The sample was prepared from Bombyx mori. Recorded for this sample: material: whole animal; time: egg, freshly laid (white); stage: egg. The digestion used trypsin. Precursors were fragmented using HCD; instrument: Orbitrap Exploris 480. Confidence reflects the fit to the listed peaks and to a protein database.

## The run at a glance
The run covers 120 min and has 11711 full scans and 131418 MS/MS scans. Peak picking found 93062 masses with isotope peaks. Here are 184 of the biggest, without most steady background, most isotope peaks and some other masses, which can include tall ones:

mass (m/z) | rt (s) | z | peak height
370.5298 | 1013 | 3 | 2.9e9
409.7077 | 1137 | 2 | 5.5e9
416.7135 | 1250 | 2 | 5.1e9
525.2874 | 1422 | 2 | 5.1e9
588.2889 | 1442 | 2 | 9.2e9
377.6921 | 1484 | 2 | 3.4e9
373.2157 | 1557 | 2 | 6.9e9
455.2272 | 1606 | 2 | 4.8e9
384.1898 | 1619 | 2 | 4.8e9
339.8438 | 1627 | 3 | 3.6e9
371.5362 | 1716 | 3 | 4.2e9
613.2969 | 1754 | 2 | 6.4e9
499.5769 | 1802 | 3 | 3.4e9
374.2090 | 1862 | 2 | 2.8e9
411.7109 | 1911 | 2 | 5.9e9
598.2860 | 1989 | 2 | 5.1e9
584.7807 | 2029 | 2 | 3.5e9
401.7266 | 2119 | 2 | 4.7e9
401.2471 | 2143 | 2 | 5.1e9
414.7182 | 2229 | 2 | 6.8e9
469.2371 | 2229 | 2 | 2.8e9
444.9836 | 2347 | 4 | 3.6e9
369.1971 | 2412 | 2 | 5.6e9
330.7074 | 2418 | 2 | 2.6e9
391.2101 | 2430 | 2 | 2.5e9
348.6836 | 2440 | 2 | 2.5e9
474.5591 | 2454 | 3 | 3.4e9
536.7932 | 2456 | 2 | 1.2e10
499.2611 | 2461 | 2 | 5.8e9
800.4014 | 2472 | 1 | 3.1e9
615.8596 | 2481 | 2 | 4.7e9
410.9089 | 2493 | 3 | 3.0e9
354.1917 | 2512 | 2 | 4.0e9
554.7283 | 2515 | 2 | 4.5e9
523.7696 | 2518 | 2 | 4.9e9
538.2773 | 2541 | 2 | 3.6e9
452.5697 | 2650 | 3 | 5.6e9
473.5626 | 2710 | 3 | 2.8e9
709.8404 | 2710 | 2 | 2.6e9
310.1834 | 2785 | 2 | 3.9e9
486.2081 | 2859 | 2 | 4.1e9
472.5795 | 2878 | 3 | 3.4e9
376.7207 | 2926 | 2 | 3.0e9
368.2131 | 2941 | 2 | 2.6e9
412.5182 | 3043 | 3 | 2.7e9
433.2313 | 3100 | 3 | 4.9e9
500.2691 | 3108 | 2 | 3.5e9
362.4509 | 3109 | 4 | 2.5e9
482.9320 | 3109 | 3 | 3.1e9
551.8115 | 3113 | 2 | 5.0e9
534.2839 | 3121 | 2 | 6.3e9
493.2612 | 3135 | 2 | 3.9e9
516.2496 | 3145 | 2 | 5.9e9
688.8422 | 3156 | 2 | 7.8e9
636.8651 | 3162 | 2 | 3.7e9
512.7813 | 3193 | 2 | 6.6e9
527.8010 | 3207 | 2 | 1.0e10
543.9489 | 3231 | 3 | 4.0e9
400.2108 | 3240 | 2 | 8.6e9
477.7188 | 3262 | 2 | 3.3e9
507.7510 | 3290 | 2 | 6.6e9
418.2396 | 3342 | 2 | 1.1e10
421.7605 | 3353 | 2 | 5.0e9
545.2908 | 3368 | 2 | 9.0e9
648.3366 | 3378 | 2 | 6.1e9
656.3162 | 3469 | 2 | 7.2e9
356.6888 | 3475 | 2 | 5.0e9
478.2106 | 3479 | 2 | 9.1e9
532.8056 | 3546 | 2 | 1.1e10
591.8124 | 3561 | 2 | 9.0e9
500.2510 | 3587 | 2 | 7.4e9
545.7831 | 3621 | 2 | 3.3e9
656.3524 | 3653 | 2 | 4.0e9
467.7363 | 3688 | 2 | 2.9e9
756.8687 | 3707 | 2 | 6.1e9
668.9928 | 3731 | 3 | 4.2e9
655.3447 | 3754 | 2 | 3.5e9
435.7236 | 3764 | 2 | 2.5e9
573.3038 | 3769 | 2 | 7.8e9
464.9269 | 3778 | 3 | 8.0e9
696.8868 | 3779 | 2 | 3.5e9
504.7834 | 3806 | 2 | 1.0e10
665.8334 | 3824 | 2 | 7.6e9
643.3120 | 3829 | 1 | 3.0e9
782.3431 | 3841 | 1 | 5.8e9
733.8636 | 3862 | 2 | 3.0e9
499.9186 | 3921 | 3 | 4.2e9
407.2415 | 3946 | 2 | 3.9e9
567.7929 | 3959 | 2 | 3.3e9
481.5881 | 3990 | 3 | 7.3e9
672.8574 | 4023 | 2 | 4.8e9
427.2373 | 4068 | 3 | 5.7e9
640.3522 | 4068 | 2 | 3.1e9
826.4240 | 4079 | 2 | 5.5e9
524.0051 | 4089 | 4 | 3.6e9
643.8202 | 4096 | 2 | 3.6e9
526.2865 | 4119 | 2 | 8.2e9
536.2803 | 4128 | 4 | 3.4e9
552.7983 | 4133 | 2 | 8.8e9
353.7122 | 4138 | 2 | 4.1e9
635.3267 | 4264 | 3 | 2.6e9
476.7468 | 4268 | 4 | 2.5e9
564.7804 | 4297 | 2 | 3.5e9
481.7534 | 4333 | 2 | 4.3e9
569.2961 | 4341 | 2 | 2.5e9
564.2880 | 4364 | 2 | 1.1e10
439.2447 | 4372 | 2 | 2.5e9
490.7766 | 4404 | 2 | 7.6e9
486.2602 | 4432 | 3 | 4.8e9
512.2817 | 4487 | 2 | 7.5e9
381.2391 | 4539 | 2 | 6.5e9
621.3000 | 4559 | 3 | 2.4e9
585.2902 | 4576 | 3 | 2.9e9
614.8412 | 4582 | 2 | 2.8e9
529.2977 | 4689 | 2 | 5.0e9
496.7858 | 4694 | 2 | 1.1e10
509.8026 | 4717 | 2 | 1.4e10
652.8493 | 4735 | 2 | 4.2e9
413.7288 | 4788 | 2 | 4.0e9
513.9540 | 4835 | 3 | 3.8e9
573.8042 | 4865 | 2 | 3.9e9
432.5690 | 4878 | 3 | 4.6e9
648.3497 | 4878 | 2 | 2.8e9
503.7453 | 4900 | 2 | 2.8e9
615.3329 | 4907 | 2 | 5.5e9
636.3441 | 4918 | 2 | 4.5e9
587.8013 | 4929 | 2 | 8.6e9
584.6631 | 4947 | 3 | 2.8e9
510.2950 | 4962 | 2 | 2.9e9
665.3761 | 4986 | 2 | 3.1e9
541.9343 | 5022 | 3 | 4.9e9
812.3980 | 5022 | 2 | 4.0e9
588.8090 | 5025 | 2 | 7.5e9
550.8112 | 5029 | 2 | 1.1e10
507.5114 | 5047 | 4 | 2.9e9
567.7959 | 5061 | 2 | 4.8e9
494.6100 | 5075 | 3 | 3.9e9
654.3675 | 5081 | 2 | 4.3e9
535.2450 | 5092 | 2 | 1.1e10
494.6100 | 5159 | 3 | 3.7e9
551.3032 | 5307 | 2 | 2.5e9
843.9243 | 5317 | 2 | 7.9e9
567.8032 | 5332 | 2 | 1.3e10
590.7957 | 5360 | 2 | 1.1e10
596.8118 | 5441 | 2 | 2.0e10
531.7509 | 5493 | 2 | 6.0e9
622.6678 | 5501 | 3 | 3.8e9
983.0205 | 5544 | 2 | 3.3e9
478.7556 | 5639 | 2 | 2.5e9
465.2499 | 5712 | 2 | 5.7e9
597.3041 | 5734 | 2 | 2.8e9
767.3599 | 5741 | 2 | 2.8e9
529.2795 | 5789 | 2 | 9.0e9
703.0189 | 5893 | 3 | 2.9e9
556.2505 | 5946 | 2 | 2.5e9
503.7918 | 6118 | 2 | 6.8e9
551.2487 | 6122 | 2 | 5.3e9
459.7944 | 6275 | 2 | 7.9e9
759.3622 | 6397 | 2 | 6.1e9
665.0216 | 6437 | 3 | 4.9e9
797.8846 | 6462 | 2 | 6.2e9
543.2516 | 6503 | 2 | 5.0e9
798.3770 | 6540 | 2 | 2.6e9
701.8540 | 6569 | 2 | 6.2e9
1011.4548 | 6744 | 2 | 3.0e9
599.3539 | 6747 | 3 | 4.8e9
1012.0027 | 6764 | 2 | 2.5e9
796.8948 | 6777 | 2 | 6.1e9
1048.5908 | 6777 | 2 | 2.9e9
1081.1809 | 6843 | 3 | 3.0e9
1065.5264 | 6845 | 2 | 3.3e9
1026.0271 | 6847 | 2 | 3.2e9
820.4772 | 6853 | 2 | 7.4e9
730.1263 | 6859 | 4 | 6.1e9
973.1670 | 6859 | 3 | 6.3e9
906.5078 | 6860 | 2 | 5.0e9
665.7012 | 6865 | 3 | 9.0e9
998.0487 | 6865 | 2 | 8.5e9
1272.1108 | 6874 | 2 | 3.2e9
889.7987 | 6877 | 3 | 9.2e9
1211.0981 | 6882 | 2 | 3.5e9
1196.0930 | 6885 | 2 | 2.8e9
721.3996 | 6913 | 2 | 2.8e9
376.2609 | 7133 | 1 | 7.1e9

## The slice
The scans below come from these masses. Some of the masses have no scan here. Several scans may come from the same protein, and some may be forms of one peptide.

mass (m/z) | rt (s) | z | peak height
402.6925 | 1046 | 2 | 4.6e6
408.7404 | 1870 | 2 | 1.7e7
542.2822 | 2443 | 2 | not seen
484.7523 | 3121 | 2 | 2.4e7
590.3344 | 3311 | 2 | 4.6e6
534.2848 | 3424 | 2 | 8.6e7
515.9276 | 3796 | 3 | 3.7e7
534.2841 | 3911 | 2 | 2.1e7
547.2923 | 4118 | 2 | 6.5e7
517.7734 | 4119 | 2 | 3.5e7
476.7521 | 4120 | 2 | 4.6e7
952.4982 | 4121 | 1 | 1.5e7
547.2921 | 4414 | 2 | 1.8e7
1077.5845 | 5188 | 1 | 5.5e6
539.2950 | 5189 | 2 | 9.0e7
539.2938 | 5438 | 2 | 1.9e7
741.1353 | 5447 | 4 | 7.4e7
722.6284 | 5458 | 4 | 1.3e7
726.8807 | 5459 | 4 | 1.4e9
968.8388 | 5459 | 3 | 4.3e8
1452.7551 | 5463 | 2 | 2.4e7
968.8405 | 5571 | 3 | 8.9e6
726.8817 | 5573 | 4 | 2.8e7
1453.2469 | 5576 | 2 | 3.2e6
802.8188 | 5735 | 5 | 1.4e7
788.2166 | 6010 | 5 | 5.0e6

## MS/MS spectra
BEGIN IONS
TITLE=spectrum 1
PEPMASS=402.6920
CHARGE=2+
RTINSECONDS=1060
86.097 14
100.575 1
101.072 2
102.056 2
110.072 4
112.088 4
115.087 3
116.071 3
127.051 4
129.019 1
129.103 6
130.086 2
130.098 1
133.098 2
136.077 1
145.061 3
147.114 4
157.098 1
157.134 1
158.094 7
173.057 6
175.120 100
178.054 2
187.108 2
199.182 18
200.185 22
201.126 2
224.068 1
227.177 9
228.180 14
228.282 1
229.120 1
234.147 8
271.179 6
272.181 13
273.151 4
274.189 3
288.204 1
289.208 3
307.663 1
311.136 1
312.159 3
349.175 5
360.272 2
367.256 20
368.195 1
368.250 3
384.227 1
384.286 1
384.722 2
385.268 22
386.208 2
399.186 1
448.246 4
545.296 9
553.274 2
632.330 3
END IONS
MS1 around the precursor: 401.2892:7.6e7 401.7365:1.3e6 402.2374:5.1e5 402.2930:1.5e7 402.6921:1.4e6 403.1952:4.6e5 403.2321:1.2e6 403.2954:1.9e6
Candidates:
1) GDSPVDSK (0.90)
Protein: Vitellogenin (VG, Q27309)
Ion assignments: 545.296 y5+ | 234.147 y2+ | 129.103 y1-H2O+ | 173.057 b2+ | 349.175 y3+ | 147.114 y1+ | 273.151 y5++ | 448.246 y4+ | 145.061 a2+ | 632.330 y6+ | 130.086 y1-NH3+ | 307.663 y6-H2O++

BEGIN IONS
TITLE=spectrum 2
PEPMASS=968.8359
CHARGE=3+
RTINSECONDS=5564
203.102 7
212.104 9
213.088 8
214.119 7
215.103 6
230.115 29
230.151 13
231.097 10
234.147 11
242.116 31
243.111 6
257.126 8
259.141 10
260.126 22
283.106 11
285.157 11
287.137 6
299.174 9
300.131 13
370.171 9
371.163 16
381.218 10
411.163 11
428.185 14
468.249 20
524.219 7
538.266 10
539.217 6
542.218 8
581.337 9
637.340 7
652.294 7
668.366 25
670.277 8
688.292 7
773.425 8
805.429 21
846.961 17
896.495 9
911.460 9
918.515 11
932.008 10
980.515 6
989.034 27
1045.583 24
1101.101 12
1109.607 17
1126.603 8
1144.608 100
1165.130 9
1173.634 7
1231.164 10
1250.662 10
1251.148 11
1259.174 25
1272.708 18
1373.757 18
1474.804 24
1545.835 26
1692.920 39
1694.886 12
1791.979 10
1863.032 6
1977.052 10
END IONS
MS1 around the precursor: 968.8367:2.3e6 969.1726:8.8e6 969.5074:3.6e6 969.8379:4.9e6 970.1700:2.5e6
Candidates:
1) SATQGNQQINAVFATTKPEIHSLSFSK (0.99)
Protein: Vitellogenin (VG, Q27309)
Ion assignments: 1144.608 y10+ | 1692.920 y15+ | 242.116 b3-H2O+ | 230.115 int(TQ) | 989.034 y18++ | 1545.835 y14+ | 668.366 y6+ | 1259.174 y23++ | 1045.583 y19++ | 1474.804 y13+ | 260.126 b3+ | 805.429 y7+ | 468.249 y4+ | 1272.708 y11+ | 1373.757 y12+ | 846.961 y15++ | 1109.607 y20++ | 371.163 b4-NH3+ | 428.185 b5-NH3+ | 300.131 int(QGN) | 230.151 int(TK) | 1101.101 y20-NH3++ | 234.147 y2+ | 285.157 int(NAV) | 918.515 y8+ | 1977.052 y18+ | 1791.979 y16+ | 1250.662 y23-NH3++ | 381.218 y3+ | 932.008 y17++ | 1165.130 y21-NH3++ | 212.104 int(TQ-H2O) | 581.337 y5+ | 896.495 y16++ | 299.174 int(INA) | 370.171 b4-H2O+ | 257.126 int(QQ) | 1126.603 y10-H2O+ | 670.277 b7-NH3+ | 773.425 y14++ | 1173.634 y21++ | 203.102 int(TT) | 287.137 int(TQG) | 243.111 int(NQ) | 980.515 y18-NH3++ | 1863.032 y17+

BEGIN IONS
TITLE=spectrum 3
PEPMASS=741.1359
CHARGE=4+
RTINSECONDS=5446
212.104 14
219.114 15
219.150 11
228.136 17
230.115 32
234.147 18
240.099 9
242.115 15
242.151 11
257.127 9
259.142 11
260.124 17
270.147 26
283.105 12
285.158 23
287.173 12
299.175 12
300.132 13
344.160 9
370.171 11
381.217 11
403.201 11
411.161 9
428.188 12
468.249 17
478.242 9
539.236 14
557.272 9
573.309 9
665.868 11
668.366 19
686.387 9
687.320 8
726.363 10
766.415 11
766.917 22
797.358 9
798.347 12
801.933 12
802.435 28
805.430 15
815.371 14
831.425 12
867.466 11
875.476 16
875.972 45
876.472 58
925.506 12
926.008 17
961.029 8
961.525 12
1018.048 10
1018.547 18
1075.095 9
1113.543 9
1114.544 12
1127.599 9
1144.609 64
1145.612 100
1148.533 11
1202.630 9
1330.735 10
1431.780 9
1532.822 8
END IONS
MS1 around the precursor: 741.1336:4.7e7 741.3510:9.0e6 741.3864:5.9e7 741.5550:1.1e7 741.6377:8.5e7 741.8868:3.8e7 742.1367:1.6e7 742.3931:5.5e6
Candidates:
1) SATQGNQQINAVFATTK[Carbamidomethyl]PEIHSLSFSK (0.40)
Protein: Vitellogenin (VG, Q27309), if the peptide is right
Ion assignments: 1144.609 y10+ | 285.158 int(NAV) | 668.366 y6+ | 234.147 y2+ | 468.249 y4+ | 260.124 b3+ | 875.476 y15++ | 242.115 b3-H2O+ | 805.430 y7+ | 815.371 b8+ | 300.132 int(QGN) | 798.347 b8-NH3+ | 1114.544 b11+ isotope | 801.933 y14++ | 299.175 int(INA) | 370.171 b4-H2O+ | 381.217 y3+ | 766.415 y13++ | 1113.543 b11+ | 797.358 b8-H2O+

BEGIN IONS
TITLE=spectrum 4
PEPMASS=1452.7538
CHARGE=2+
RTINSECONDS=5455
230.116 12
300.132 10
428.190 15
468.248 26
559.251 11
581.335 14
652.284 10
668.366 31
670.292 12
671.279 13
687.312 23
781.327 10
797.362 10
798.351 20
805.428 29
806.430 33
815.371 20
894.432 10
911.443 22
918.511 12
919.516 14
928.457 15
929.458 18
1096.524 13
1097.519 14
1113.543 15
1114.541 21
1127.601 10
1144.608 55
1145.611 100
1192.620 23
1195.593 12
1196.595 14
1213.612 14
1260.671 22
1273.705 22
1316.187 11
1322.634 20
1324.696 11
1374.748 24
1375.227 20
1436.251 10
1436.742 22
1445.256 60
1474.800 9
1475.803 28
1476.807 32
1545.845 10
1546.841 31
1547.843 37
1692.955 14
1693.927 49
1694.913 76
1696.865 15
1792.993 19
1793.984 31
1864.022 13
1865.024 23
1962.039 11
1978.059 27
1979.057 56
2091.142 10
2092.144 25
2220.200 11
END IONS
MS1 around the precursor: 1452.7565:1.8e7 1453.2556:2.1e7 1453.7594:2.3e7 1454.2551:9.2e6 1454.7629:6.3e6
Same neutral mass as scan 2, at another charge, but 2 min earlier. Recurring here: scan 2's y4+, y5+, y6+, y7+, y8+, y10+, y13+ and y14+.
Candidates:
1) SATQGNQQINAVFATTKPEIHSLSFSK (0.99)
Protein: Vitellogenin (VG, Q27309)
Ion assignments: 1144.608 y10+ | 668.366 y6+ | 805.428 y7+ | 468.248 y4+ | 687.312 b7+ | 1114.541 b11+ isotope | 798.351 b8-NH3+ | 815.371 b8+ | 928.457 b9+ | 428.190 int(QGNQ) | 1113.543 b11+ | 581.335 y5+ | 918.511 y8+ | 559.251 b6+ | 797.362 b8-H2O+ | 300.132 int(QGN) | 1545.845 y14+ | 1474.800 y13+

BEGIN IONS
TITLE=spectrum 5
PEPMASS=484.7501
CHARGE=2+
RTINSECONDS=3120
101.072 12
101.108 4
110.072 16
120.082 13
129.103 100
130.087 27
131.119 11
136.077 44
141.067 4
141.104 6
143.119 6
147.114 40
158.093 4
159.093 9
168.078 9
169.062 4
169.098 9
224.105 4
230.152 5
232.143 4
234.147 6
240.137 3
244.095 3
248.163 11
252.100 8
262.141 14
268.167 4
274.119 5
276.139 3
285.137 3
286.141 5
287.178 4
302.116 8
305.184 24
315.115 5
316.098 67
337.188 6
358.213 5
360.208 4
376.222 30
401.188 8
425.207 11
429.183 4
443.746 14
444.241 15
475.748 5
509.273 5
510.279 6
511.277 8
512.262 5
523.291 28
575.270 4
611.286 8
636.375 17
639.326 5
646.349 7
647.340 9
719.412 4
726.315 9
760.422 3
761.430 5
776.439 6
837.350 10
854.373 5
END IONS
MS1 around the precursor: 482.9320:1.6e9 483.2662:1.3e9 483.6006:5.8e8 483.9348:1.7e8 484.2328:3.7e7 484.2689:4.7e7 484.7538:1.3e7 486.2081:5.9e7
Candidates:
1) QGM[Oxidation]LFAGTK (0.99)
Protein: Vitellogenin (VG, Q27309)
Ion assignments: 129.103 y1-H2O+ | 316.098 b3-NH3+ | 147.114 y1+ | 376.222 y4+ | 523.291 y5+ | 130.087 y1-NH3+ | 305.184 y3+ | 636.375 y6+ | 120.082 F immonium | 101.072 a1+ | 248.163 y2+ | 168.078 b2-H2O+ | 776.439 y8-CH4SO+ | 358.213 y4-H2O+ | 230.152 y2-H2O+ | 475.748 parent-H2O++ | 315.115 b3-H2O+ | 429.183 b4-NH3+ | 575.270 b5-H2O+ | 719.412 y7-CH4SO+ | 169.062 b2-NH3+ | 158.093 a2+ | 101.108 K immonium

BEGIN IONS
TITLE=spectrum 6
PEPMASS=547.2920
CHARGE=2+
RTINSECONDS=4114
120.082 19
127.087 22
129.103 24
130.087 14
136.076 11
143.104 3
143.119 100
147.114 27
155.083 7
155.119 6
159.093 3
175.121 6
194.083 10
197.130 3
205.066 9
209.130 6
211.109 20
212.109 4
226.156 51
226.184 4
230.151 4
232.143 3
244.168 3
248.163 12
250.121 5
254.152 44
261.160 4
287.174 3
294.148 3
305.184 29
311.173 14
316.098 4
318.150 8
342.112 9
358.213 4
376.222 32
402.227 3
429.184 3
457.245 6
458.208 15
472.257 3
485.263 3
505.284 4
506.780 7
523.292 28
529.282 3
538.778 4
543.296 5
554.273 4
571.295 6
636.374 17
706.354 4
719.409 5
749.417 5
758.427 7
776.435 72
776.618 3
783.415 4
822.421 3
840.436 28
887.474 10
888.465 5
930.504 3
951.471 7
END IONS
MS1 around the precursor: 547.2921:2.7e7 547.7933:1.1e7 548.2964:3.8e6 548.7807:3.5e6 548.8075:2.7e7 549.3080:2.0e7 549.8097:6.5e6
Against scan 5, the neutral mass is about 125.08 Da heavier. The peaks in common include that scan's y1+, y2+, y3+, y4+, y5+ and y6+.
Candidates:
1) [Delta:H(2)C(2)]-VQGM[Oxidation]LFAGTK (0.90)
Protein: Vitellogenin (VG, Q27309)
Ion assignments: 776.435 y8-CH4SO+ | 226.156 a2+ | 254.152 b2+ | 376.222 y4+ | 305.184 y3+ | 523.292 y5+ | 840.436 y8+ | 147.114 y1+ | 129.103 y1-H2O+ | 120.082 F immonium | 636.374 y6+ | 458.208 b4+ | 311.173 b3+ | 130.087 y1-NH3+ | 248.163 y2+ | 205.066 int(GM[Oxidation]) | 318.150 int(GM[Oxidation]L) | 951.471 y9-NH3+ | 571.295 b5+ | 719.409 y7-CH4SO+ | 230.151 y2-H2O+ | 554.273 b5-NH3+ | 505.284 y5-H2O+ | 261.160 int(LF) | 358.213 y4-H2O+ | 783.415 y7+ | 538.778 parent-NH3++ | 287.174 y3-H2O+ | 294.148 b3-NH3+ | 822.421 y8-H2O+

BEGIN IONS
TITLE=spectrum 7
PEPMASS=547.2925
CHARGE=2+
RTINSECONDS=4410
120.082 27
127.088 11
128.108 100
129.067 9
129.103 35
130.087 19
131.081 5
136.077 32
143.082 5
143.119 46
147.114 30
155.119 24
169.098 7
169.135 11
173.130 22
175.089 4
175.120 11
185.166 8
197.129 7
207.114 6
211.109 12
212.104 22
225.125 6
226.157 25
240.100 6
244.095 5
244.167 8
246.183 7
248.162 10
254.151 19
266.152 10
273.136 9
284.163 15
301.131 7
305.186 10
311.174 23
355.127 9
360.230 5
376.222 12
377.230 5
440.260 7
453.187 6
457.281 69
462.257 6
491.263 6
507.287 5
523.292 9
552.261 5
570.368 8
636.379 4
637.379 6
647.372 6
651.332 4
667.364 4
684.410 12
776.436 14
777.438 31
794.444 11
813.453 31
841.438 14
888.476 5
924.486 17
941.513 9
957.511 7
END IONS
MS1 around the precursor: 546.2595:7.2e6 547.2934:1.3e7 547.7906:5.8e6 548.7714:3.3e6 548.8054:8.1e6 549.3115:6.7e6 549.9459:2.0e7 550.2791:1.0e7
The same precursor as scan 6, but 5 min later. Recurring here: scan 6's b2+, b3+, y1+, y2+, y3+, y4+, y5+ and y6+.
Candidates:
1) [Delta:H(2)C(2)]-VQGM[Oxidation]LFAGTK (0.90)
Protein: Vitellogenin (VG, Q27309)
Ion assignments: 129.103 y1-H2O+ | 147.114 y1+ | 120.082 F immonium | 226.157 a2+ | 311.174 b3+ | 130.087 y1-NH3+ | 254.151 b2+ | 776.436 y8-CH4SO+ | 376.222 y4+ | 248.162 y2+ | 305.186 y3+ | 523.292 y5+ | 636.379 y6+

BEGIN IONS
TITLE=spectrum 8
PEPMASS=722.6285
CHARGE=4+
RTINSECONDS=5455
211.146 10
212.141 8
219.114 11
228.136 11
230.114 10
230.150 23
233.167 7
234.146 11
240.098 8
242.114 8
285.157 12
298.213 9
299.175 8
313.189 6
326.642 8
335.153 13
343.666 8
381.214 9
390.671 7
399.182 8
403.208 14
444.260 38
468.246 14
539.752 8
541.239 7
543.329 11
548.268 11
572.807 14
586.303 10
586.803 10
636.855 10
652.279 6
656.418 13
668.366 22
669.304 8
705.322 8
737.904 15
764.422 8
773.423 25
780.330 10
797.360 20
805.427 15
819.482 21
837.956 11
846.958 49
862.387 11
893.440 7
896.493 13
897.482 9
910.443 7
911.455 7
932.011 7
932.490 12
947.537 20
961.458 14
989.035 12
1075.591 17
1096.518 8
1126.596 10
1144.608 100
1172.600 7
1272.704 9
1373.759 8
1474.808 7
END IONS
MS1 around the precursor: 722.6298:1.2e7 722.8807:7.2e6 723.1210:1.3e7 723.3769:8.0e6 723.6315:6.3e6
Candidates:
1) SATQGNQQIN[Ammonia-loss]AVFATTKPEIHSLSFSK (0.10)
2) SATQGNQQ[Ammonia-loss]INAVFATTKPEIHSLSFSK (0.10)
3) SATQGNQ[Ammonia-loss]QINAVFATTKPEIHSLSFSK (0.10)
Protein: Vitellogenin (VG, Q27309), if the peptide is right
Ion assignments (best match): 1144.608 y10+ | 846.958 y15++ | 773.423 y14++ | 230.150 int(TK) | 668.366 y6+ | 797.360 b8-H2O+ | 805.427 y7+ | 737.904 y13++ | 468.246 y4+ | 572.807 y10++ | 896.493 y16++ | 837.956 y15-H2O++ | 219.114 int(FA) | 234.146 y2+ | 230.114 int(TQ) | 1126.596 y10-H2O+ | 636.855 y11++ | 381.214 y3+ | 1272.704 y11+ | 1373.759 y12+ | 1096.518 b11+ | 212.141 int(TK-H2O) | 242.114 b3-H2O+ | 669.304 b7-H2O+ | 764.422 y14-H2O++ | 1474.808 y13+ | 541.239 b6-H2O+ | 910.443 b9-H2O+ | 932.011 y17++

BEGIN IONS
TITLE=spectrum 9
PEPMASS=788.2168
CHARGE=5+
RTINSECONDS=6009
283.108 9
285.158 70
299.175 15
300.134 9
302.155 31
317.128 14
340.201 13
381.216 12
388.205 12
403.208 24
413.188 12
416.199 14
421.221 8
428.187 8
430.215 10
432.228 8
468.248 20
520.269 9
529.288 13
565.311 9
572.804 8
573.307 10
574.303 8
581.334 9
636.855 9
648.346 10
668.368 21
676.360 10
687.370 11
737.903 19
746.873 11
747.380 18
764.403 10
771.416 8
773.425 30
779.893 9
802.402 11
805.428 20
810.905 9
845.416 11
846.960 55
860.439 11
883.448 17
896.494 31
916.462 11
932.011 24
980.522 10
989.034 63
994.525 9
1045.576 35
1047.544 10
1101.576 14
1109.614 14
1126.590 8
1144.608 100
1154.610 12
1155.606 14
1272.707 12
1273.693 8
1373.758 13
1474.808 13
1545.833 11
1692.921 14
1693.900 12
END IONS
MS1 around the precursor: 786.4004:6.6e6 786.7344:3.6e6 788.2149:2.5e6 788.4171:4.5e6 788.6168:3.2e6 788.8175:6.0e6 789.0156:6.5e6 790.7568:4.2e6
Relative to scan 4, this peptide measures about 1032.55 Da heavier. The peaks in common include that scan's y4+, y5+, y6+, y7+, y10+, y13+ and y14+.
Candidates:
1) VQGMLFAGTKSATQGNQQINAVFATTKPEIHSLSFSK (0.99)
Protein: Vitellogenin (VG, Q27309)
Ion assignments: 1144.608 y10+ | 285.158 b3+ | 989.034 y18++ | 846.960 y15++ | 1045.576 y19++ | 896.494 y16++ | 302.155 int(GML) | 773.425 y14++ | 932.011 y17++ | 668.368 y6+ | 805.428 y7+ | 468.248 y4+ | 737.903 y13++ | 299.175 int(INA) | 1692.921 y15+ | 416.199 b4+ | 317.128 int(QGM) | 1109.614 y20++ | 529.288 b5+ | 1373.758 y12+ | 1474.808 y13+ | 1272.707 y11+ | 381.216 y3+ | 388.205 a4+ | 1545.833 y14+ | 860.439 b17++ | 430.215 int(QGML) | 980.522 y18-NH3++ | 573.307 y10++ isotope | 1047.544 y9+ | 676.360 b6+ | 636.855 y11++ | 300.134 int(QGN) | 581.334 y5+ | 572.804 y10++ | 432.228 int(NAVF) | 1126.590 y10-H2O+

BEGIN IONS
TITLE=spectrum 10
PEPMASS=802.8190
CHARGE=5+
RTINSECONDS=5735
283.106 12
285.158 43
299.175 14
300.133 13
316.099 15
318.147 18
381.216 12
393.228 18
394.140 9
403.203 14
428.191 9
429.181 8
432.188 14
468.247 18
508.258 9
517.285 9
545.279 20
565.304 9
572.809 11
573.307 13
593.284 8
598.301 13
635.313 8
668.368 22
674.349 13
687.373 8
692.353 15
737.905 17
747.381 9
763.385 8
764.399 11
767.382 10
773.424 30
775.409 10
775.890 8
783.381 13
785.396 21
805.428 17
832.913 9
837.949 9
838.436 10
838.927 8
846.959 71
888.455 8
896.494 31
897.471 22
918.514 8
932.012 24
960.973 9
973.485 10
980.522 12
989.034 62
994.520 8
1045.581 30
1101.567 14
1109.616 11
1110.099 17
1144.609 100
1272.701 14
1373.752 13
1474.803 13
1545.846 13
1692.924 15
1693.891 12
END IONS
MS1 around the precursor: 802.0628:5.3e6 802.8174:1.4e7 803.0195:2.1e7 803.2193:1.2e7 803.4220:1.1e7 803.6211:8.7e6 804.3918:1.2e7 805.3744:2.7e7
Relative to scan 9, the neutral mass is about 73.01 Da heavier. Shared peaks include that scan's y14++, y15+, y15++, y16++, y17++, y18++, y19++ and y20++.
Candidates:
1) VQGM[Oxidation]LFAGTK[Carbamidomethyl]SATQGNQQINAVFATTKPEIHSLSFSK (0.65)
Protein: Vitellogenin (VG, Q27309), if the peptide is right
Ion assignments: 1144.609 y10+ | 846.959 y15++ | 989.034 y18++ | 285.158 b3+ | 896.494 y16++ | 773.424 y14++ | 1045.581 y19++ | 932.012 y17++ | 668.368 y6+ | 545.279 b5+ | 468.247 y4+ | 805.428 y7+ | 737.905 y13++ | 692.353 b6+ | 1692.924 y15+ | 299.175 int(INA) | 1272.701 y11+ | 1545.846 y14+ | 573.307 y10++ isotope | 1474.803 y13+ | 1373.752 y12+ | 674.349 b13-H2O++ | 300.133 int(QGN) | 381.216 y3+ | 980.522 y18-NH3++ | 572.809 y10++ | 1109.616 y20++ | 767.382 b15-NH3++ | 832.913 b16++ | 960.973 b18++ | 837.949 y15-H2O++ | 428.191 int(QGNQ) | 517.285 a5+ | 747.381 b14++ | 775.890 b15++ | 763.385 b7+ | 918.514 y8+

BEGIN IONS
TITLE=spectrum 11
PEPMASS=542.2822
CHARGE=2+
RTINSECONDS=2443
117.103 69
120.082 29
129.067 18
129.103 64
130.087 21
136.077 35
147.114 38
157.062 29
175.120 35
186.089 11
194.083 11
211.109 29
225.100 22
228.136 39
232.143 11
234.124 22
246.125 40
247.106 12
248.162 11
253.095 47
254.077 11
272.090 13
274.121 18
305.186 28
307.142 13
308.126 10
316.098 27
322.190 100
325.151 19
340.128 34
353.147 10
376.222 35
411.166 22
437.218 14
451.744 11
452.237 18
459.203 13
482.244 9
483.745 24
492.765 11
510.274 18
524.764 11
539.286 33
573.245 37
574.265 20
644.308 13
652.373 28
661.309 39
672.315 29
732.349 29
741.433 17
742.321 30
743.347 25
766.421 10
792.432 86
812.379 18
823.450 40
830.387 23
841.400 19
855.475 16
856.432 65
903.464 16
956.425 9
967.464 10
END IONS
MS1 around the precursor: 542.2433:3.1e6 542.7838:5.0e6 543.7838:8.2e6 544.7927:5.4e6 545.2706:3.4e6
Against scan 6, the neutral mass is about 10.02 Da lighter. The peaks in common include scan 6's y1+, y2+, y3+ and y4+.
Candidates:
1) VQGM[Dioxidation]LFAGTK (0.85)
Protein: Vitellogenin (VG, Q27309)
Ion assignments: 856.432 y8+ | 129.103 y1-H2O+ | 228.136 b2+ | 147.114 y1+ | 376.222 y4+ | 120.082 F immonium | 211.109 b2-NH3+ | 305.186 y3+ | 483.745 y9-H2O++ | 130.087 y1-NH3+ | 248.162 y2+ | 967.464 y9-NH3+

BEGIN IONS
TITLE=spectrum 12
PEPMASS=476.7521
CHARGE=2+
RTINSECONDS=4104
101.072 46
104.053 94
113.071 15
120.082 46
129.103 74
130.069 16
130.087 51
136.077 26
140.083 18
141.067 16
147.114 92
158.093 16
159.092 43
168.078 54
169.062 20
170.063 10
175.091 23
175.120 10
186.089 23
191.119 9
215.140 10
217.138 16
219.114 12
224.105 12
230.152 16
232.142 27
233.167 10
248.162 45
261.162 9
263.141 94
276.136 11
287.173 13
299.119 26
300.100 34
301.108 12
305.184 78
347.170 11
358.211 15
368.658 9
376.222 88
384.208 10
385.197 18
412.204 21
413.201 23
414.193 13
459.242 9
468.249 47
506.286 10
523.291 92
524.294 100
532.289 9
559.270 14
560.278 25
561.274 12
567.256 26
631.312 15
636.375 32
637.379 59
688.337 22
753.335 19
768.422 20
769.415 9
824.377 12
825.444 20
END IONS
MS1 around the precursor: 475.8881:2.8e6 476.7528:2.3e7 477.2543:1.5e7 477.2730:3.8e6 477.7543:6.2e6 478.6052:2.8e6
Relative to scan 5, this peptide measures about 16.00 Da lighter. The peaks in common include scan 5's y1+, y2+, y3+, y4+, y5+ and y6+.
Candidates:
1) QGMLFAGTK (0.99)
Protein: Vitellogenin (VG, Q27309)
Ion assignments: 104.053 M immonium | 147.114 y1+ | 523.291 y5+ | 376.222 y4+ | 305.184 y3+ | 129.103 y1-H2O+ | 168.078 b2-H2O+ | 130.087 y1-NH3+ | 120.082 F immonium | 101.072 a1+ | 248.162 y2+ | 300.100 b3-NH3+ | 636.375 y6+ | 299.119 b3-H2O+ | 186.089 b2+ | 412.204 b4-H2O+ | 169.062 b2-NH3+ | 230.152 y2-H2O+ | 158.093 a2+ | 358.211 y4-H2O+ | 559.270 b5-H2O+ | 287.173 y3-H2O+ | 219.114 int(FA) | 276.136 int(FAG) | 233.167 int(LF-CO) | 261.162 int(LF) | 191.119 int(FA-CO)

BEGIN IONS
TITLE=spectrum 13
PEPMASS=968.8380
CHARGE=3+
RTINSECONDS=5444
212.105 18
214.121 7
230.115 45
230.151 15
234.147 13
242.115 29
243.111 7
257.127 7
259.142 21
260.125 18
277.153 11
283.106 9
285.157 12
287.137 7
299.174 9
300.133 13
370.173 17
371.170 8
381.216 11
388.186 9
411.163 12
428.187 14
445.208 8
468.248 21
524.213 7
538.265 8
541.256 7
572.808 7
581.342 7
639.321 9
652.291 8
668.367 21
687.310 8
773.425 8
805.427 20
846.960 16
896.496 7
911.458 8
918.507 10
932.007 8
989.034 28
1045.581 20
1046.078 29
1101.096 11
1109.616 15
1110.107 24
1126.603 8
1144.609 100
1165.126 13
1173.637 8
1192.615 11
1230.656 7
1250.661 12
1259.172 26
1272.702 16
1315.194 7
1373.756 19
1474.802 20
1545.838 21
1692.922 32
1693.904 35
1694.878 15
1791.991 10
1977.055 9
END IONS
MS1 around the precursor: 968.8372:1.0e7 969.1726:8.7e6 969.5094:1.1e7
The same neutral mass as scan 4, in a different charge state and at about the same time. Recurring here: scan 4's y4+, y5+, y6+, y7+, y8+, y10+, y13+ and y14+.
Candidates:
1) SATQGNQQINAVFATTKPEIHSLSFSK (0.99)
Protein: Vitellogenin (VG, Q27309)
Ion assignments: 1144.609 y10+ | 230.115 int(TQ) | 1692.922 y15+ | 242.115 b3-H2O+ | 1046.078 y19++ isotope | 989.034 y18++ | 1259.172 y23++ | 1545.838 y14+ | 668.367 y6+ | 468.248 y4+ | 805.427 y7+ | 1045.581 y19++ | 1474.802 y13+ | 1373.756 y12+ | 260.125 b3+ | 212.105 int(TQ-H2O) | 370.173 b4-H2O+ | 846.960 y15++ | 1272.702 y11+ | 230.151 int(TK) | 1109.616 y20++ | 428.187 b5-NH3+ | 300.133 int(QGN) | 234.147 y2+ | 1165.126 y21-NH3++ | 285.157 int(NAV) | 1250.661 y23-NH3++ | 381.216 y3+ | 1101.096 y20-NH3++ | 1791.991 y16+ | 918.507 y8+ | 1977.055 y18+ | 299.174 int(INA) | 388.186 b4+ | 371.170 int(NQQ) | 687.310 b7+ | 1126.603 y10-H2O+ | 932.007 y17++ | 445.208 b5+ | 1173.637 y21++ | 773.425 y14++ | 257.127 int(QQ) | 287.137 int(TQG) | 581.342 y5+ | 896.496 y16++ | 1230.656 y22++ | 572.808 y10++ | 243.111 int(NQ)

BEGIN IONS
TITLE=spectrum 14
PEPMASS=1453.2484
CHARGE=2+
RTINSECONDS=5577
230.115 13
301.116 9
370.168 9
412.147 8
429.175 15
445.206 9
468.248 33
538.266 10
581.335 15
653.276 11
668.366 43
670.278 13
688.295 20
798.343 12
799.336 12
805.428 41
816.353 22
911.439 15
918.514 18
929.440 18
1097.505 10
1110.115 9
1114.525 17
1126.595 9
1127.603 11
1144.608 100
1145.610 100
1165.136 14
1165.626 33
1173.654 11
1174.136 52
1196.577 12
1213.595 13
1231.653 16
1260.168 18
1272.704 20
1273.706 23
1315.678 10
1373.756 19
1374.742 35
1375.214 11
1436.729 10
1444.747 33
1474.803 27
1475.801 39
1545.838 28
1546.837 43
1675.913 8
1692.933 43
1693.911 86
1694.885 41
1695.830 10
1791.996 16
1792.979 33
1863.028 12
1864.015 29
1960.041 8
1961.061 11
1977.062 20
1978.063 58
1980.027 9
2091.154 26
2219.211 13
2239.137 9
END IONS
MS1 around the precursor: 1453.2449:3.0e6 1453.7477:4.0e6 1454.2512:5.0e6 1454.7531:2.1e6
Compared with scan 4, the neutral mass is about 0.99 Da heavier. Recurring here: that scan's y4+, y5+, y6+, y7+, y8+, y10+, y13+ and y14+. Moved by the same mass: that scan's b7+ to 688.295, b8+ to 816.353, b9+ to 929.440, b11+ to 1114.525.
Candidates:
1) SATQGN[Deamidated]QQINAVFATTKPEIHSLSFSK (0.65)
2) SATQGNQ[Deamidated]QINAVFATTKPEIHSLSFSK (0.30)
Protein: Vitellogenin (VG, Q27309)
Ion assignments (best match): 1145.610 y10+ isotope | 1144.608 y10+ | 668.366 y6+ | 1546.837 y14+ isotope | 805.428 y7+ | 1475.801 y13+ isotope | 1444.747 parent-NH3++ | 468.248 y4+ | 1545.838 y14+ | 1474.803 y13+ | 1273.706 y11+ isotope | 816.353 b8+ | 1272.704 y11+ | 1977.062 y18+ | 688.295 b7+ | 1373.756 y12+ | 918.514 y8+ | 929.440 b9+ | 1114.525 b11+ | 1791.996 y16+ | 429.175 int(QGN[Deamidated]Q) | 581.335 y5+ | 911.439 b9-H2O+ | 670.278 b7-H2O+ | 230.115 int(TQ) | 1213.595 b12+ | 798.343 b8-H2O+ | 799.336 b8-NH3+ | 1863.028 y17+ | 1196.577 b12-NH3+ | 1127.603 y10-H2O+ isotope | 1961.061 y18-NH3+ isotope | 1097.505 b11-NH3+ | 1126.595 y10-H2O+ | 301.116 int(QGN[Deamidated]) | 445.206 b5+ | 1960.041 y18-NH3+

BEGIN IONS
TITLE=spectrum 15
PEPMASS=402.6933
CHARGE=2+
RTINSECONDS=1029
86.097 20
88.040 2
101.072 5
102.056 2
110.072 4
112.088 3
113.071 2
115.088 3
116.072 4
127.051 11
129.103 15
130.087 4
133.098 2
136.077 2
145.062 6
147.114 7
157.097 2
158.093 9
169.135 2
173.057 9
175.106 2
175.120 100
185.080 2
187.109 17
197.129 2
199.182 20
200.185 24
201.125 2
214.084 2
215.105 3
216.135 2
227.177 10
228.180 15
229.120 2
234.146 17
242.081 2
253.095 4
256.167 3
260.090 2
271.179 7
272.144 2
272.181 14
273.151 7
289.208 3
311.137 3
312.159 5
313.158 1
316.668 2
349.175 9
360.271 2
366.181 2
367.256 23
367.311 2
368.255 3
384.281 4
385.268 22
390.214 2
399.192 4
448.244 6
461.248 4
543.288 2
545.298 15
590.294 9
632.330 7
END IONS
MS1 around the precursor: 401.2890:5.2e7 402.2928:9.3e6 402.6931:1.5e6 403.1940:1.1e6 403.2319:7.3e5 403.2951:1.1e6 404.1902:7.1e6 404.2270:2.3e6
Same precursor as scan 1. The peaks in common include that scan's b2+, y1+, y2+, y3+, y4+, y5+, y5++ and y6+.
Candidates:
1) GDSPVDSK (0.99)
Protein: Vitellogenin (VG, Q27309)
Ion assignments: 234.146 y2+ | 545.298 y5+ | 129.103 y1-H2O+ | 173.057 b2+ | 349.175 y3+ | 147.114 y1+ | 273.151 y5++ | 632.330 y6+ | 448.244 y4+ | 145.062 a2+ | 130.087 y1-NH3+ | 216.135 y2-H2O+ | 88.040 D immonium | 260.090 b3+ | 316.668 y6++ | 242.081 b3-H2O+

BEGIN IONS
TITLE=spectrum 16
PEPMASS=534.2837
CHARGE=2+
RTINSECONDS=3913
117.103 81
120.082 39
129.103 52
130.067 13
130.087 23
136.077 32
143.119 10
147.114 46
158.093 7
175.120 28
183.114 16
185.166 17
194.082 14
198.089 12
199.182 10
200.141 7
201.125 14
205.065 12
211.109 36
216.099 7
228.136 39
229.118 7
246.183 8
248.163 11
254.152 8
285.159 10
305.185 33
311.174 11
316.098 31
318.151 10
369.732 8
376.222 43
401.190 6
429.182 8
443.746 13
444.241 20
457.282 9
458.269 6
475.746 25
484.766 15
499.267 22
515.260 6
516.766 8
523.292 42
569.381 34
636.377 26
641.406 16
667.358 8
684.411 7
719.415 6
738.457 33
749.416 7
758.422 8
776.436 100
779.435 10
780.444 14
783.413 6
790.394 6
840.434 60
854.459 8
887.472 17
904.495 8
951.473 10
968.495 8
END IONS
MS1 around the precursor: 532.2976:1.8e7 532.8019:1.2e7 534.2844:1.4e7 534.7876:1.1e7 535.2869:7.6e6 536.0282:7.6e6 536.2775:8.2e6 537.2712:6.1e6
Against scan 6, this peptide measures about 26.02 Da lighter. Shared peaks include scan 6's y1+, y2+, y3+, y4+, y5+, y6+, y7+ and y8+. Shifted by that mass: scan 6's b2+ to 228.136, b3+ to 285.159.
Candidates:
1) VQGM[Oxidation]LFAGTK (0.99)
Protein: Vitellogenin (VG, Q27309)
Ion assignments: 776.436 y8-CH4SO+ | 840.434 y8+ | 129.103 y1-H2O+ | 147.114 y1+ | 376.222 y4+ | 523.292 y5+ | 228.136 b2+ | 120.082 F immonium | 211.109 b2-NH3+ | 305.185 y3+ | 636.377 y6+ | 475.746 y9-H2O++ | 130.087 y1-NH3+ | 248.163 y2+ | 318.151 int(GM[Oxidation]L) | 951.473 y9-NH3+ | 285.159 b3+ | 968.495 y9+ | 904.495 y9-CH4SO+ | 200.141 a2+ | 783.413 y7+ | 719.415 y7-CH4SO+

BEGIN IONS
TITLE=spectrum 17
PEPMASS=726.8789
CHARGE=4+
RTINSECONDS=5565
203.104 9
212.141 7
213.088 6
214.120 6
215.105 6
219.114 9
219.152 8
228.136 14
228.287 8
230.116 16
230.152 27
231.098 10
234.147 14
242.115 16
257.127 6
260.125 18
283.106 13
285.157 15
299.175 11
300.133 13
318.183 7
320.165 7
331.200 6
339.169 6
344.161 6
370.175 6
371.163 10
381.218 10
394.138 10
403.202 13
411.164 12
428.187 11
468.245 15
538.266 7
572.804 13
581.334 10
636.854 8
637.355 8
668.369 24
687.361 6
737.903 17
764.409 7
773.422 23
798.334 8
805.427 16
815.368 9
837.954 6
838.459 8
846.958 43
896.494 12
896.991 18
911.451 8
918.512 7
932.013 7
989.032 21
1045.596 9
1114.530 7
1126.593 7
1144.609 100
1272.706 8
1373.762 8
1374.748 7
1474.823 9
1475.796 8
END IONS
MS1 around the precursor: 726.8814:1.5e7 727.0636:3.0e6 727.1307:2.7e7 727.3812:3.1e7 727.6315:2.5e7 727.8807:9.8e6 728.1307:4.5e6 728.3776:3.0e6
The same neutral mass as scan 2, at another charge and at about the same time. The peaks in common include scan 2's y10+, y11+, y12+, y14++, y15++, y16++, y17++ and y18++.
Candidates:
1) SATQGNQQINAVFATTKPEIHSLSFSK (0.99)
Protein: Vitellogenin (VG, Q27309)
Ion assignments: 1144.609 y10+ | 846.958 y15++ | 230.152 int(TK) | 668.369 y6+ | 773.422 y14++ | 989.032 y18++ | 260.125 b3+ | 896.991 y16++ isotope | 737.903 y13++ | 230.116 int(TQ) | 242.115 b3-H2O+ | 805.427 y7+ | 468.245 y4+ | 285.157 int(NAV) | 228.136 int(IN) | 234.147 y2+ | 572.804 y10++ | 300.133 int(QGN) | 896.494 y16++ | 299.175 int(INA) | 381.218 y3+ | 581.334 y5+ | 371.163 b4-NH3+ | 219.114 int(FA) | 815.368 b8+ | 203.104 int(TT) | 637.355 y11++ isotope | 1272.706 y11+ | 838.459 y15-H2O++ isotope | 1373.762 y12+ | 636.854 y11++ | 1126.593 y10-H2O+ | 932.013 y17++ | 320.165 int(FAT) | 918.512 y8+ | 212.141 int(TK-H2O) | 318.183 int(AVF) | 837.954 y15-H2O++ | 331.200 int(TTK) | 257.127 int(QQ) | 370.175 b4-H2O+ | 687.361 y25++++

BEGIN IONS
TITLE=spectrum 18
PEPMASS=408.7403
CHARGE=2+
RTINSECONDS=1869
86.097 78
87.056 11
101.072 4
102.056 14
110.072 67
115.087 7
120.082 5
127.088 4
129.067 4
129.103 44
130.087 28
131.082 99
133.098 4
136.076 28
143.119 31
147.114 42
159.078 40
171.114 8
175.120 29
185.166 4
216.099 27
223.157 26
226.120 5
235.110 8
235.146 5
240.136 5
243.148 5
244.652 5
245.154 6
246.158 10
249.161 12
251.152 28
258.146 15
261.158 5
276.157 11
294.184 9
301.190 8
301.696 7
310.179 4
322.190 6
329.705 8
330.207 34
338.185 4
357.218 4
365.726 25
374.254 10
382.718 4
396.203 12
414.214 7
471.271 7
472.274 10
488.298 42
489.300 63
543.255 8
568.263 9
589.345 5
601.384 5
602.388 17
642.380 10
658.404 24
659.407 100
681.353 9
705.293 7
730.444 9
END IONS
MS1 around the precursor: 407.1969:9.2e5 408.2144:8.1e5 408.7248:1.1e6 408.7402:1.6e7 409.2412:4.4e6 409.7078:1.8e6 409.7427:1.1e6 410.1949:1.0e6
Candidates:
1) SAGINKAR (0.99)
Protein: Vitellogenin (VG, Q27309)
Ion assignments: 131.082 a2+ | 86.097 L/I immonium | 488.298 y4+ | 159.078 b2+ | 175.120 y1+ | 216.099 b3+ | 658.404 y6+ | 87.056 N immonium | 374.254 y3+ | 246.158 y2+ | 329.705 y6++ | 471.271 y4-NH3+ | 601.384 y5+ | 244.652 y4++

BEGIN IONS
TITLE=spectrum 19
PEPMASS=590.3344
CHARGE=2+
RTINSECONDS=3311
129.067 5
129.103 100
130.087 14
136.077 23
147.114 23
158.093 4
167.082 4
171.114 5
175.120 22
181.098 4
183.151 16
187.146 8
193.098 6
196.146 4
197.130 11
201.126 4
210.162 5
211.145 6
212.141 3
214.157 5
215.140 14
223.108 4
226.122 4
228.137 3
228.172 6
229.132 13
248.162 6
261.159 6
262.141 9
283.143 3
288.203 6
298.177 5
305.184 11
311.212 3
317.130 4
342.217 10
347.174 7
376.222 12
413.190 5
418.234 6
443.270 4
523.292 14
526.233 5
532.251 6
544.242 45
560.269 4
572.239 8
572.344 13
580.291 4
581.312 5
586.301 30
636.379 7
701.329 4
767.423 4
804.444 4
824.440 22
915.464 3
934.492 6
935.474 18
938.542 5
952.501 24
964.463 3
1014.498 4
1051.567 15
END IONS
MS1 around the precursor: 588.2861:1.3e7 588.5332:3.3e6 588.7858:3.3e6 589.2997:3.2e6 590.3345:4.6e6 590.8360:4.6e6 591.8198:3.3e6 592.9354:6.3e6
Against scan 12, this peptide measures about 227.16 Da heavier. Recurring here: scan 12's y1+, y2+, y3+, y4+, y5+ and y6+.
Candidates:
1) KVQGMLFAGTK (0.99)
Protein: Vitellogenin (VG, Q27309)
Ion assignments: 129.103 y1-H2O+ | 952.501 y9+ | 147.114 y1+ | 824.440 y8+ | 935.474 y9-NH3+ | 1051.567 y10+ | 523.292 y5+ | 130.087 y1-NH3+ | 376.222 y4+ | 305.184 y3+ | 636.379 y6+ | 228.172 b2+ | 934.492 y9-H2O+ | 211.145 b2-NH3+ | 248.162 y2+ | 210.162 b2-H2O+ | 804.444 b7+ | 317.130 int(QGM) | 767.423 y7+

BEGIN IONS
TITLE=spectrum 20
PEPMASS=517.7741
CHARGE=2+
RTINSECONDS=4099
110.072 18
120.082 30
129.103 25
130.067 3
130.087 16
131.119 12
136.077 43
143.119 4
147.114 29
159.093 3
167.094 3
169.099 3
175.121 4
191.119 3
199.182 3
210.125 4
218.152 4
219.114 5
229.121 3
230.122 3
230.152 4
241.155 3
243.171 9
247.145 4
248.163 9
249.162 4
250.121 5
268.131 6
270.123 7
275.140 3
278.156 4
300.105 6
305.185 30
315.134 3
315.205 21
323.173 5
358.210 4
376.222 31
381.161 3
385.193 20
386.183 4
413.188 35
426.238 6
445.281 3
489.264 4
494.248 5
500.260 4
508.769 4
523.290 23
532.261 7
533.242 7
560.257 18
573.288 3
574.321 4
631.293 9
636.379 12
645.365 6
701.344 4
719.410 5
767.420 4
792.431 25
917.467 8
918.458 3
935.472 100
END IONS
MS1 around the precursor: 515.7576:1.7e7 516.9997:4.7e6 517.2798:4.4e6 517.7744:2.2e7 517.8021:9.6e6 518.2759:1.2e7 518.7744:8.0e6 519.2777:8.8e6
Relative to scan 16, this peptide measures about 33.02 Da lighter. Recurring here: that scan's y1+, y2+, y3+, y4+, y5+ and y6+. Shifted by that mass: scan 16's y9+ to 935.472.
Candidates:
1) VQ[Ammonia-loss]GMLFAGTK (0.70)
Protein: Vitellogenin (VG, Q27309), if the peptide is right
Ion assignments: 935.472 y9+ | 413.188 int(Q[Ammonia-loss]GML) | 376.222 y4+ | 120.082 F immonium | 305.185 y3+ | 147.114 y1+ | 129.103 y1-H2O+ | 523.290 y5+ | 130.087 y1-NH3+ | 636.379 y6+ | 248.163 y2+ | 917.467 y9-H2O+ | 300.105 int(Q[Ammonia-loss]GM) | 268.131 b3+ | 219.114 int(FA) | 250.121 b3-H2O+ | 494.248 b5-H2O+ | 767.420 y7+ | 230.152 y2-H2O+ | 358.210 y4-H2O+ | 508.769 parent-H2O++ | 191.119 int(FA-CO) | 381.161 b4-H2O+ | 918.458 y9-NH3+

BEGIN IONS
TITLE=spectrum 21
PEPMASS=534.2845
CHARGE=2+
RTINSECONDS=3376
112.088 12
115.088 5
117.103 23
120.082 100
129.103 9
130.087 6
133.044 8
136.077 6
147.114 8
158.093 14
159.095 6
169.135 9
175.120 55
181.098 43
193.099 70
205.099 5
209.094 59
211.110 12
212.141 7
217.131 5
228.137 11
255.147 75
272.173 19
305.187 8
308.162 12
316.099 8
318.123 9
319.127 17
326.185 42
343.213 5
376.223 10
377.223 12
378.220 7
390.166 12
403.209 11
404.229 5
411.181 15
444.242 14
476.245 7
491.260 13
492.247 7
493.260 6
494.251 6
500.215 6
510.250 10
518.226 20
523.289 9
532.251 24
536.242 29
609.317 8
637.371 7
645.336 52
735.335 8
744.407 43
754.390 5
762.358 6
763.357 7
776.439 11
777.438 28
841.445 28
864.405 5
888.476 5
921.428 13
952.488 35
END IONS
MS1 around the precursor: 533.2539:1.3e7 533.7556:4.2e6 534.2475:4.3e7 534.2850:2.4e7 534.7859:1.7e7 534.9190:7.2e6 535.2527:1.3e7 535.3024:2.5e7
Same precursor as scan 16, but 9 min earlier. Recurring here: scan 16's b2+, y1+, y3+, y4+ and y5+.
Candidates:
1) VQGM[Oxidation]LFAGTK (0.90)
Protein: Vitellogenin (VG, Q27309)
Ion assignments: 120.082 F immonium | 211.110 b2-NH3+ | 776.439 y8-CH4SO+ | 228.137 b2+ | 376.223 y4+ | 523.289 y5+ | 129.103 y1-H2O+ | 147.114 y1+ | 305.187 y3+ | 130.087 y1-NH3+
Probable second peptide in the scan: SWHVVMQDESTQR, 3+, precursor 534.92. Ions: 175.120 y1+ | 404.229 y3+ | 411.181 b3+ | 491.260 y4+ | 510.250 b4+ | 609.317 b5+ | 735.335 y6+

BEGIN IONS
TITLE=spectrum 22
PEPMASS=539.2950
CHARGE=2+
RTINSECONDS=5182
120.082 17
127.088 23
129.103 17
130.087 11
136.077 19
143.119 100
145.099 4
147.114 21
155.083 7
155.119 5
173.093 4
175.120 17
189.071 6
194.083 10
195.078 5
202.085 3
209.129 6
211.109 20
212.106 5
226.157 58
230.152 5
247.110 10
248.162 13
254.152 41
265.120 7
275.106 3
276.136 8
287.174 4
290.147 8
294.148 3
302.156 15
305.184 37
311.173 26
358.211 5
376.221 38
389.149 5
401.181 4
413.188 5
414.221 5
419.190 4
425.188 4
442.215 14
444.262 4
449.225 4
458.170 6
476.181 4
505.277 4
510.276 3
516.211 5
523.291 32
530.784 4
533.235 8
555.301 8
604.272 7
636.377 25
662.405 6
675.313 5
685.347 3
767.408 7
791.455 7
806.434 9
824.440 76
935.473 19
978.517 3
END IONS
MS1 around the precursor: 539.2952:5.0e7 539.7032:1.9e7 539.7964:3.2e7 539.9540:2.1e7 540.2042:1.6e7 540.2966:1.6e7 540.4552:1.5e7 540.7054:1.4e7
Against scan 6, the neutral mass is about 15.99 Da lighter. Shared peaks include that scan's b2+, b3+, y1+, y2+, y3+, y4+, y5+ and y6+. Moved by the same mass: that scan's b4+ to 442.215, b5+ to 555.301, y8+ to 824.440.
Candidates:
1) [Delta:H(2)C(2)]-VQGMLFAGTK (0.85)
Protein: Vitellogenin (VG, Q27309)
Ion assignments: 824.440 y8+ | 226.157 a2+ | 254.152 b2+ | 376.221 y4+ | 305.184 y3+ | 523.291 y5+ | 311.173 b3+ | 636.377 y6+ | 147.114 y1+ | 935.473 y9-NH3+ | 129.103 y1-H2O+ | 120.082 F immonium | 302.156 int(GML) | 442.215 b4+ | 248.162 y2+ | 130.087 y1-NH3+ | 806.434 y8-H2O+ | 555.301 b5+ | 276.136 int(FAG) | 189.071 int(GM) | 358.211 y4-H2O+ | 230.152 y2-H2O+ | 414.221 a4+ | 425.188 b4-NH3+ | 287.174 y3-H2O+ | 530.784 parent-NH3++ | 449.225 int(GMLF) | 505.277 y5-H2O+ | 685.347 b6-NH3+ | 294.148 b3-NH3+

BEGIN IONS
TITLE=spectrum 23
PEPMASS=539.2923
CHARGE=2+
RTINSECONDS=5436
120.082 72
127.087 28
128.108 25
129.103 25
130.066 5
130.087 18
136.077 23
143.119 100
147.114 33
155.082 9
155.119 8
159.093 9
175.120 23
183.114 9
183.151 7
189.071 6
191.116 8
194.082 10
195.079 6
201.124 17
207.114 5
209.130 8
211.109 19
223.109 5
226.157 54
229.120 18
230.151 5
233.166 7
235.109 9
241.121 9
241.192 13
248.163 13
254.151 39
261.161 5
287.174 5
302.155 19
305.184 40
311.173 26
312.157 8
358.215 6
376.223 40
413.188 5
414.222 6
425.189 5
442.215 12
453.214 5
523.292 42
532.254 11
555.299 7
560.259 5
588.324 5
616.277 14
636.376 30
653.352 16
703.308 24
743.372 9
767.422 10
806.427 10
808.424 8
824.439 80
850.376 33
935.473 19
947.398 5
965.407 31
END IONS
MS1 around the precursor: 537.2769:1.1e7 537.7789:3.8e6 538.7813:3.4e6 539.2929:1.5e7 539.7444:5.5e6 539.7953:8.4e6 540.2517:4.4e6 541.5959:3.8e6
Same precursor as scan 22, but 4 min later. Recurring here: that scan's b5+, y1+, y2+, y3+, y4+, y5+, y6+ and y8+.
Candidates:
1) [Delta:H(2)C(2)]-VQGMLFAGTK (0.85)
Protein: Vitellogenin (VG, Q27309)
Ion assignments: 824.439 y8+ | 120.082 F immonium | 226.157 a2+ | 523.292 y5+ | 376.223 y4+ | 305.184 y3+ | 254.151 b2+ | 147.114 y1+ | 636.376 y6+ | 311.173 b3+ | 129.103 y1-H2O+ | 935.473 y9-NH3+ | 302.155 int(GML) | 130.087 y1-NH3+ | 248.163 y2+ | 442.215 b4+ | 806.427 y8-H2O+ | 767.422 y7+ | 233.166 int(LF-CO) | 555.299 b5+ | 189.071 int(GM) | 358.215 y4-H2O+ | 414.222 a4+ | 261.161 int(LF) | 425.189 b4-NH3+ | 230.151 y2-H2O+ | 287.174 y3-H2O+

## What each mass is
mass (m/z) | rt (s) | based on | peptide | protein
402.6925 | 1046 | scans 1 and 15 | GDSPVDSK | VG
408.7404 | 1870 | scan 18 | SAGINKAR | VG
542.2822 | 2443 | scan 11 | VQGM[Dioxidation]LFAGTK | VG
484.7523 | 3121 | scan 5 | QGM[Oxidation]LFAGTK | VG
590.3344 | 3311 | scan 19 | KVQGMLFAGTK | VG
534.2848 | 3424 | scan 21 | VQGM[Oxidation]LFAGTK | VG
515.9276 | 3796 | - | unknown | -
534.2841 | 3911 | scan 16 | VQGM[Oxidation]LFAGTK | VG
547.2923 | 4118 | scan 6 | [Delta:H(2)C(2)]-VQGM[Oxidation]LFAGTK | VG
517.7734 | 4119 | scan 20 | VQ[Ammonia-loss]GMLFAGTK (uncertain) | VG, if the peptide is right
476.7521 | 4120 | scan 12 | QGMLFAGTK | VG
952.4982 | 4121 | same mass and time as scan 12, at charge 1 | QGMLFAGTK | VG
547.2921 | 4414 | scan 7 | [Delta:H(2)C(2)]-VQGM[Oxidation]LFAGTK | VG
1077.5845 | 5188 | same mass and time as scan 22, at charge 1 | [Delta:H(2)C(2)]-VQGMLFAGTK | VG
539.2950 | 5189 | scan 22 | [Delta:H(2)C(2)]-VQGMLFAGTK | VG
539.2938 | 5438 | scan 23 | [Delta:H(2)C(2)]-VQGMLFAGTK | VG
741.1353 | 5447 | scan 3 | SATQGNQQINAVFATTK[Carbamidomethyl]PEIHSLSFSK (only a guess) | VG, if the peptide is right
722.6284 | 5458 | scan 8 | SATQGNQQIN[Ammonia-loss]AVFATTKPEIHSLSFSK (only a guess) | VG, if the peptide is right
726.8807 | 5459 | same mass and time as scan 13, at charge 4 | SATQGNQQINAVFATTKPEIHSLSFSK | VG
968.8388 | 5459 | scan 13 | SATQGNQQINAVFATTKPEIHSLSFSK | VG
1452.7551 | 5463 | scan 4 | SATQGNQQINAVFATTKPEIHSLSFSK | VG
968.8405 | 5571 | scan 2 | SATQGNQQINAVFATTKPEIHSLSFSK | VG
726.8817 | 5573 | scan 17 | SATQGNQQINAVFATTKPEIHSLSFSK | VG
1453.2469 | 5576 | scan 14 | SATQGN[Deamidated]QQINAVFATTKPEIHSLSFSK (site uncertain) | VG
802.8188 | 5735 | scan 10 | VQGM[Oxidation]LFAGTK[Carbamidomethyl]SATQGNQQINAVFATTKPEIHSLSFSK (uncertain) | VG, if the peptide is right
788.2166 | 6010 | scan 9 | VQGMLFAGTKSATQGNQQINAVFATTKPEIHSLSFSK | VG

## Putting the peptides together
- Scans 1, 2, 4, 5, 6, 7, 9, 11, 12, 13, 14, 15, 16, 17, 18, 19, 21, 22 and 23: 7 peptides of Vitellogenin (VG, Q27309). These scans cover residues 1192-1199 and 1224-1268 of its 1782 residues. Scans 3, 8, 10 and 20 may belong here too.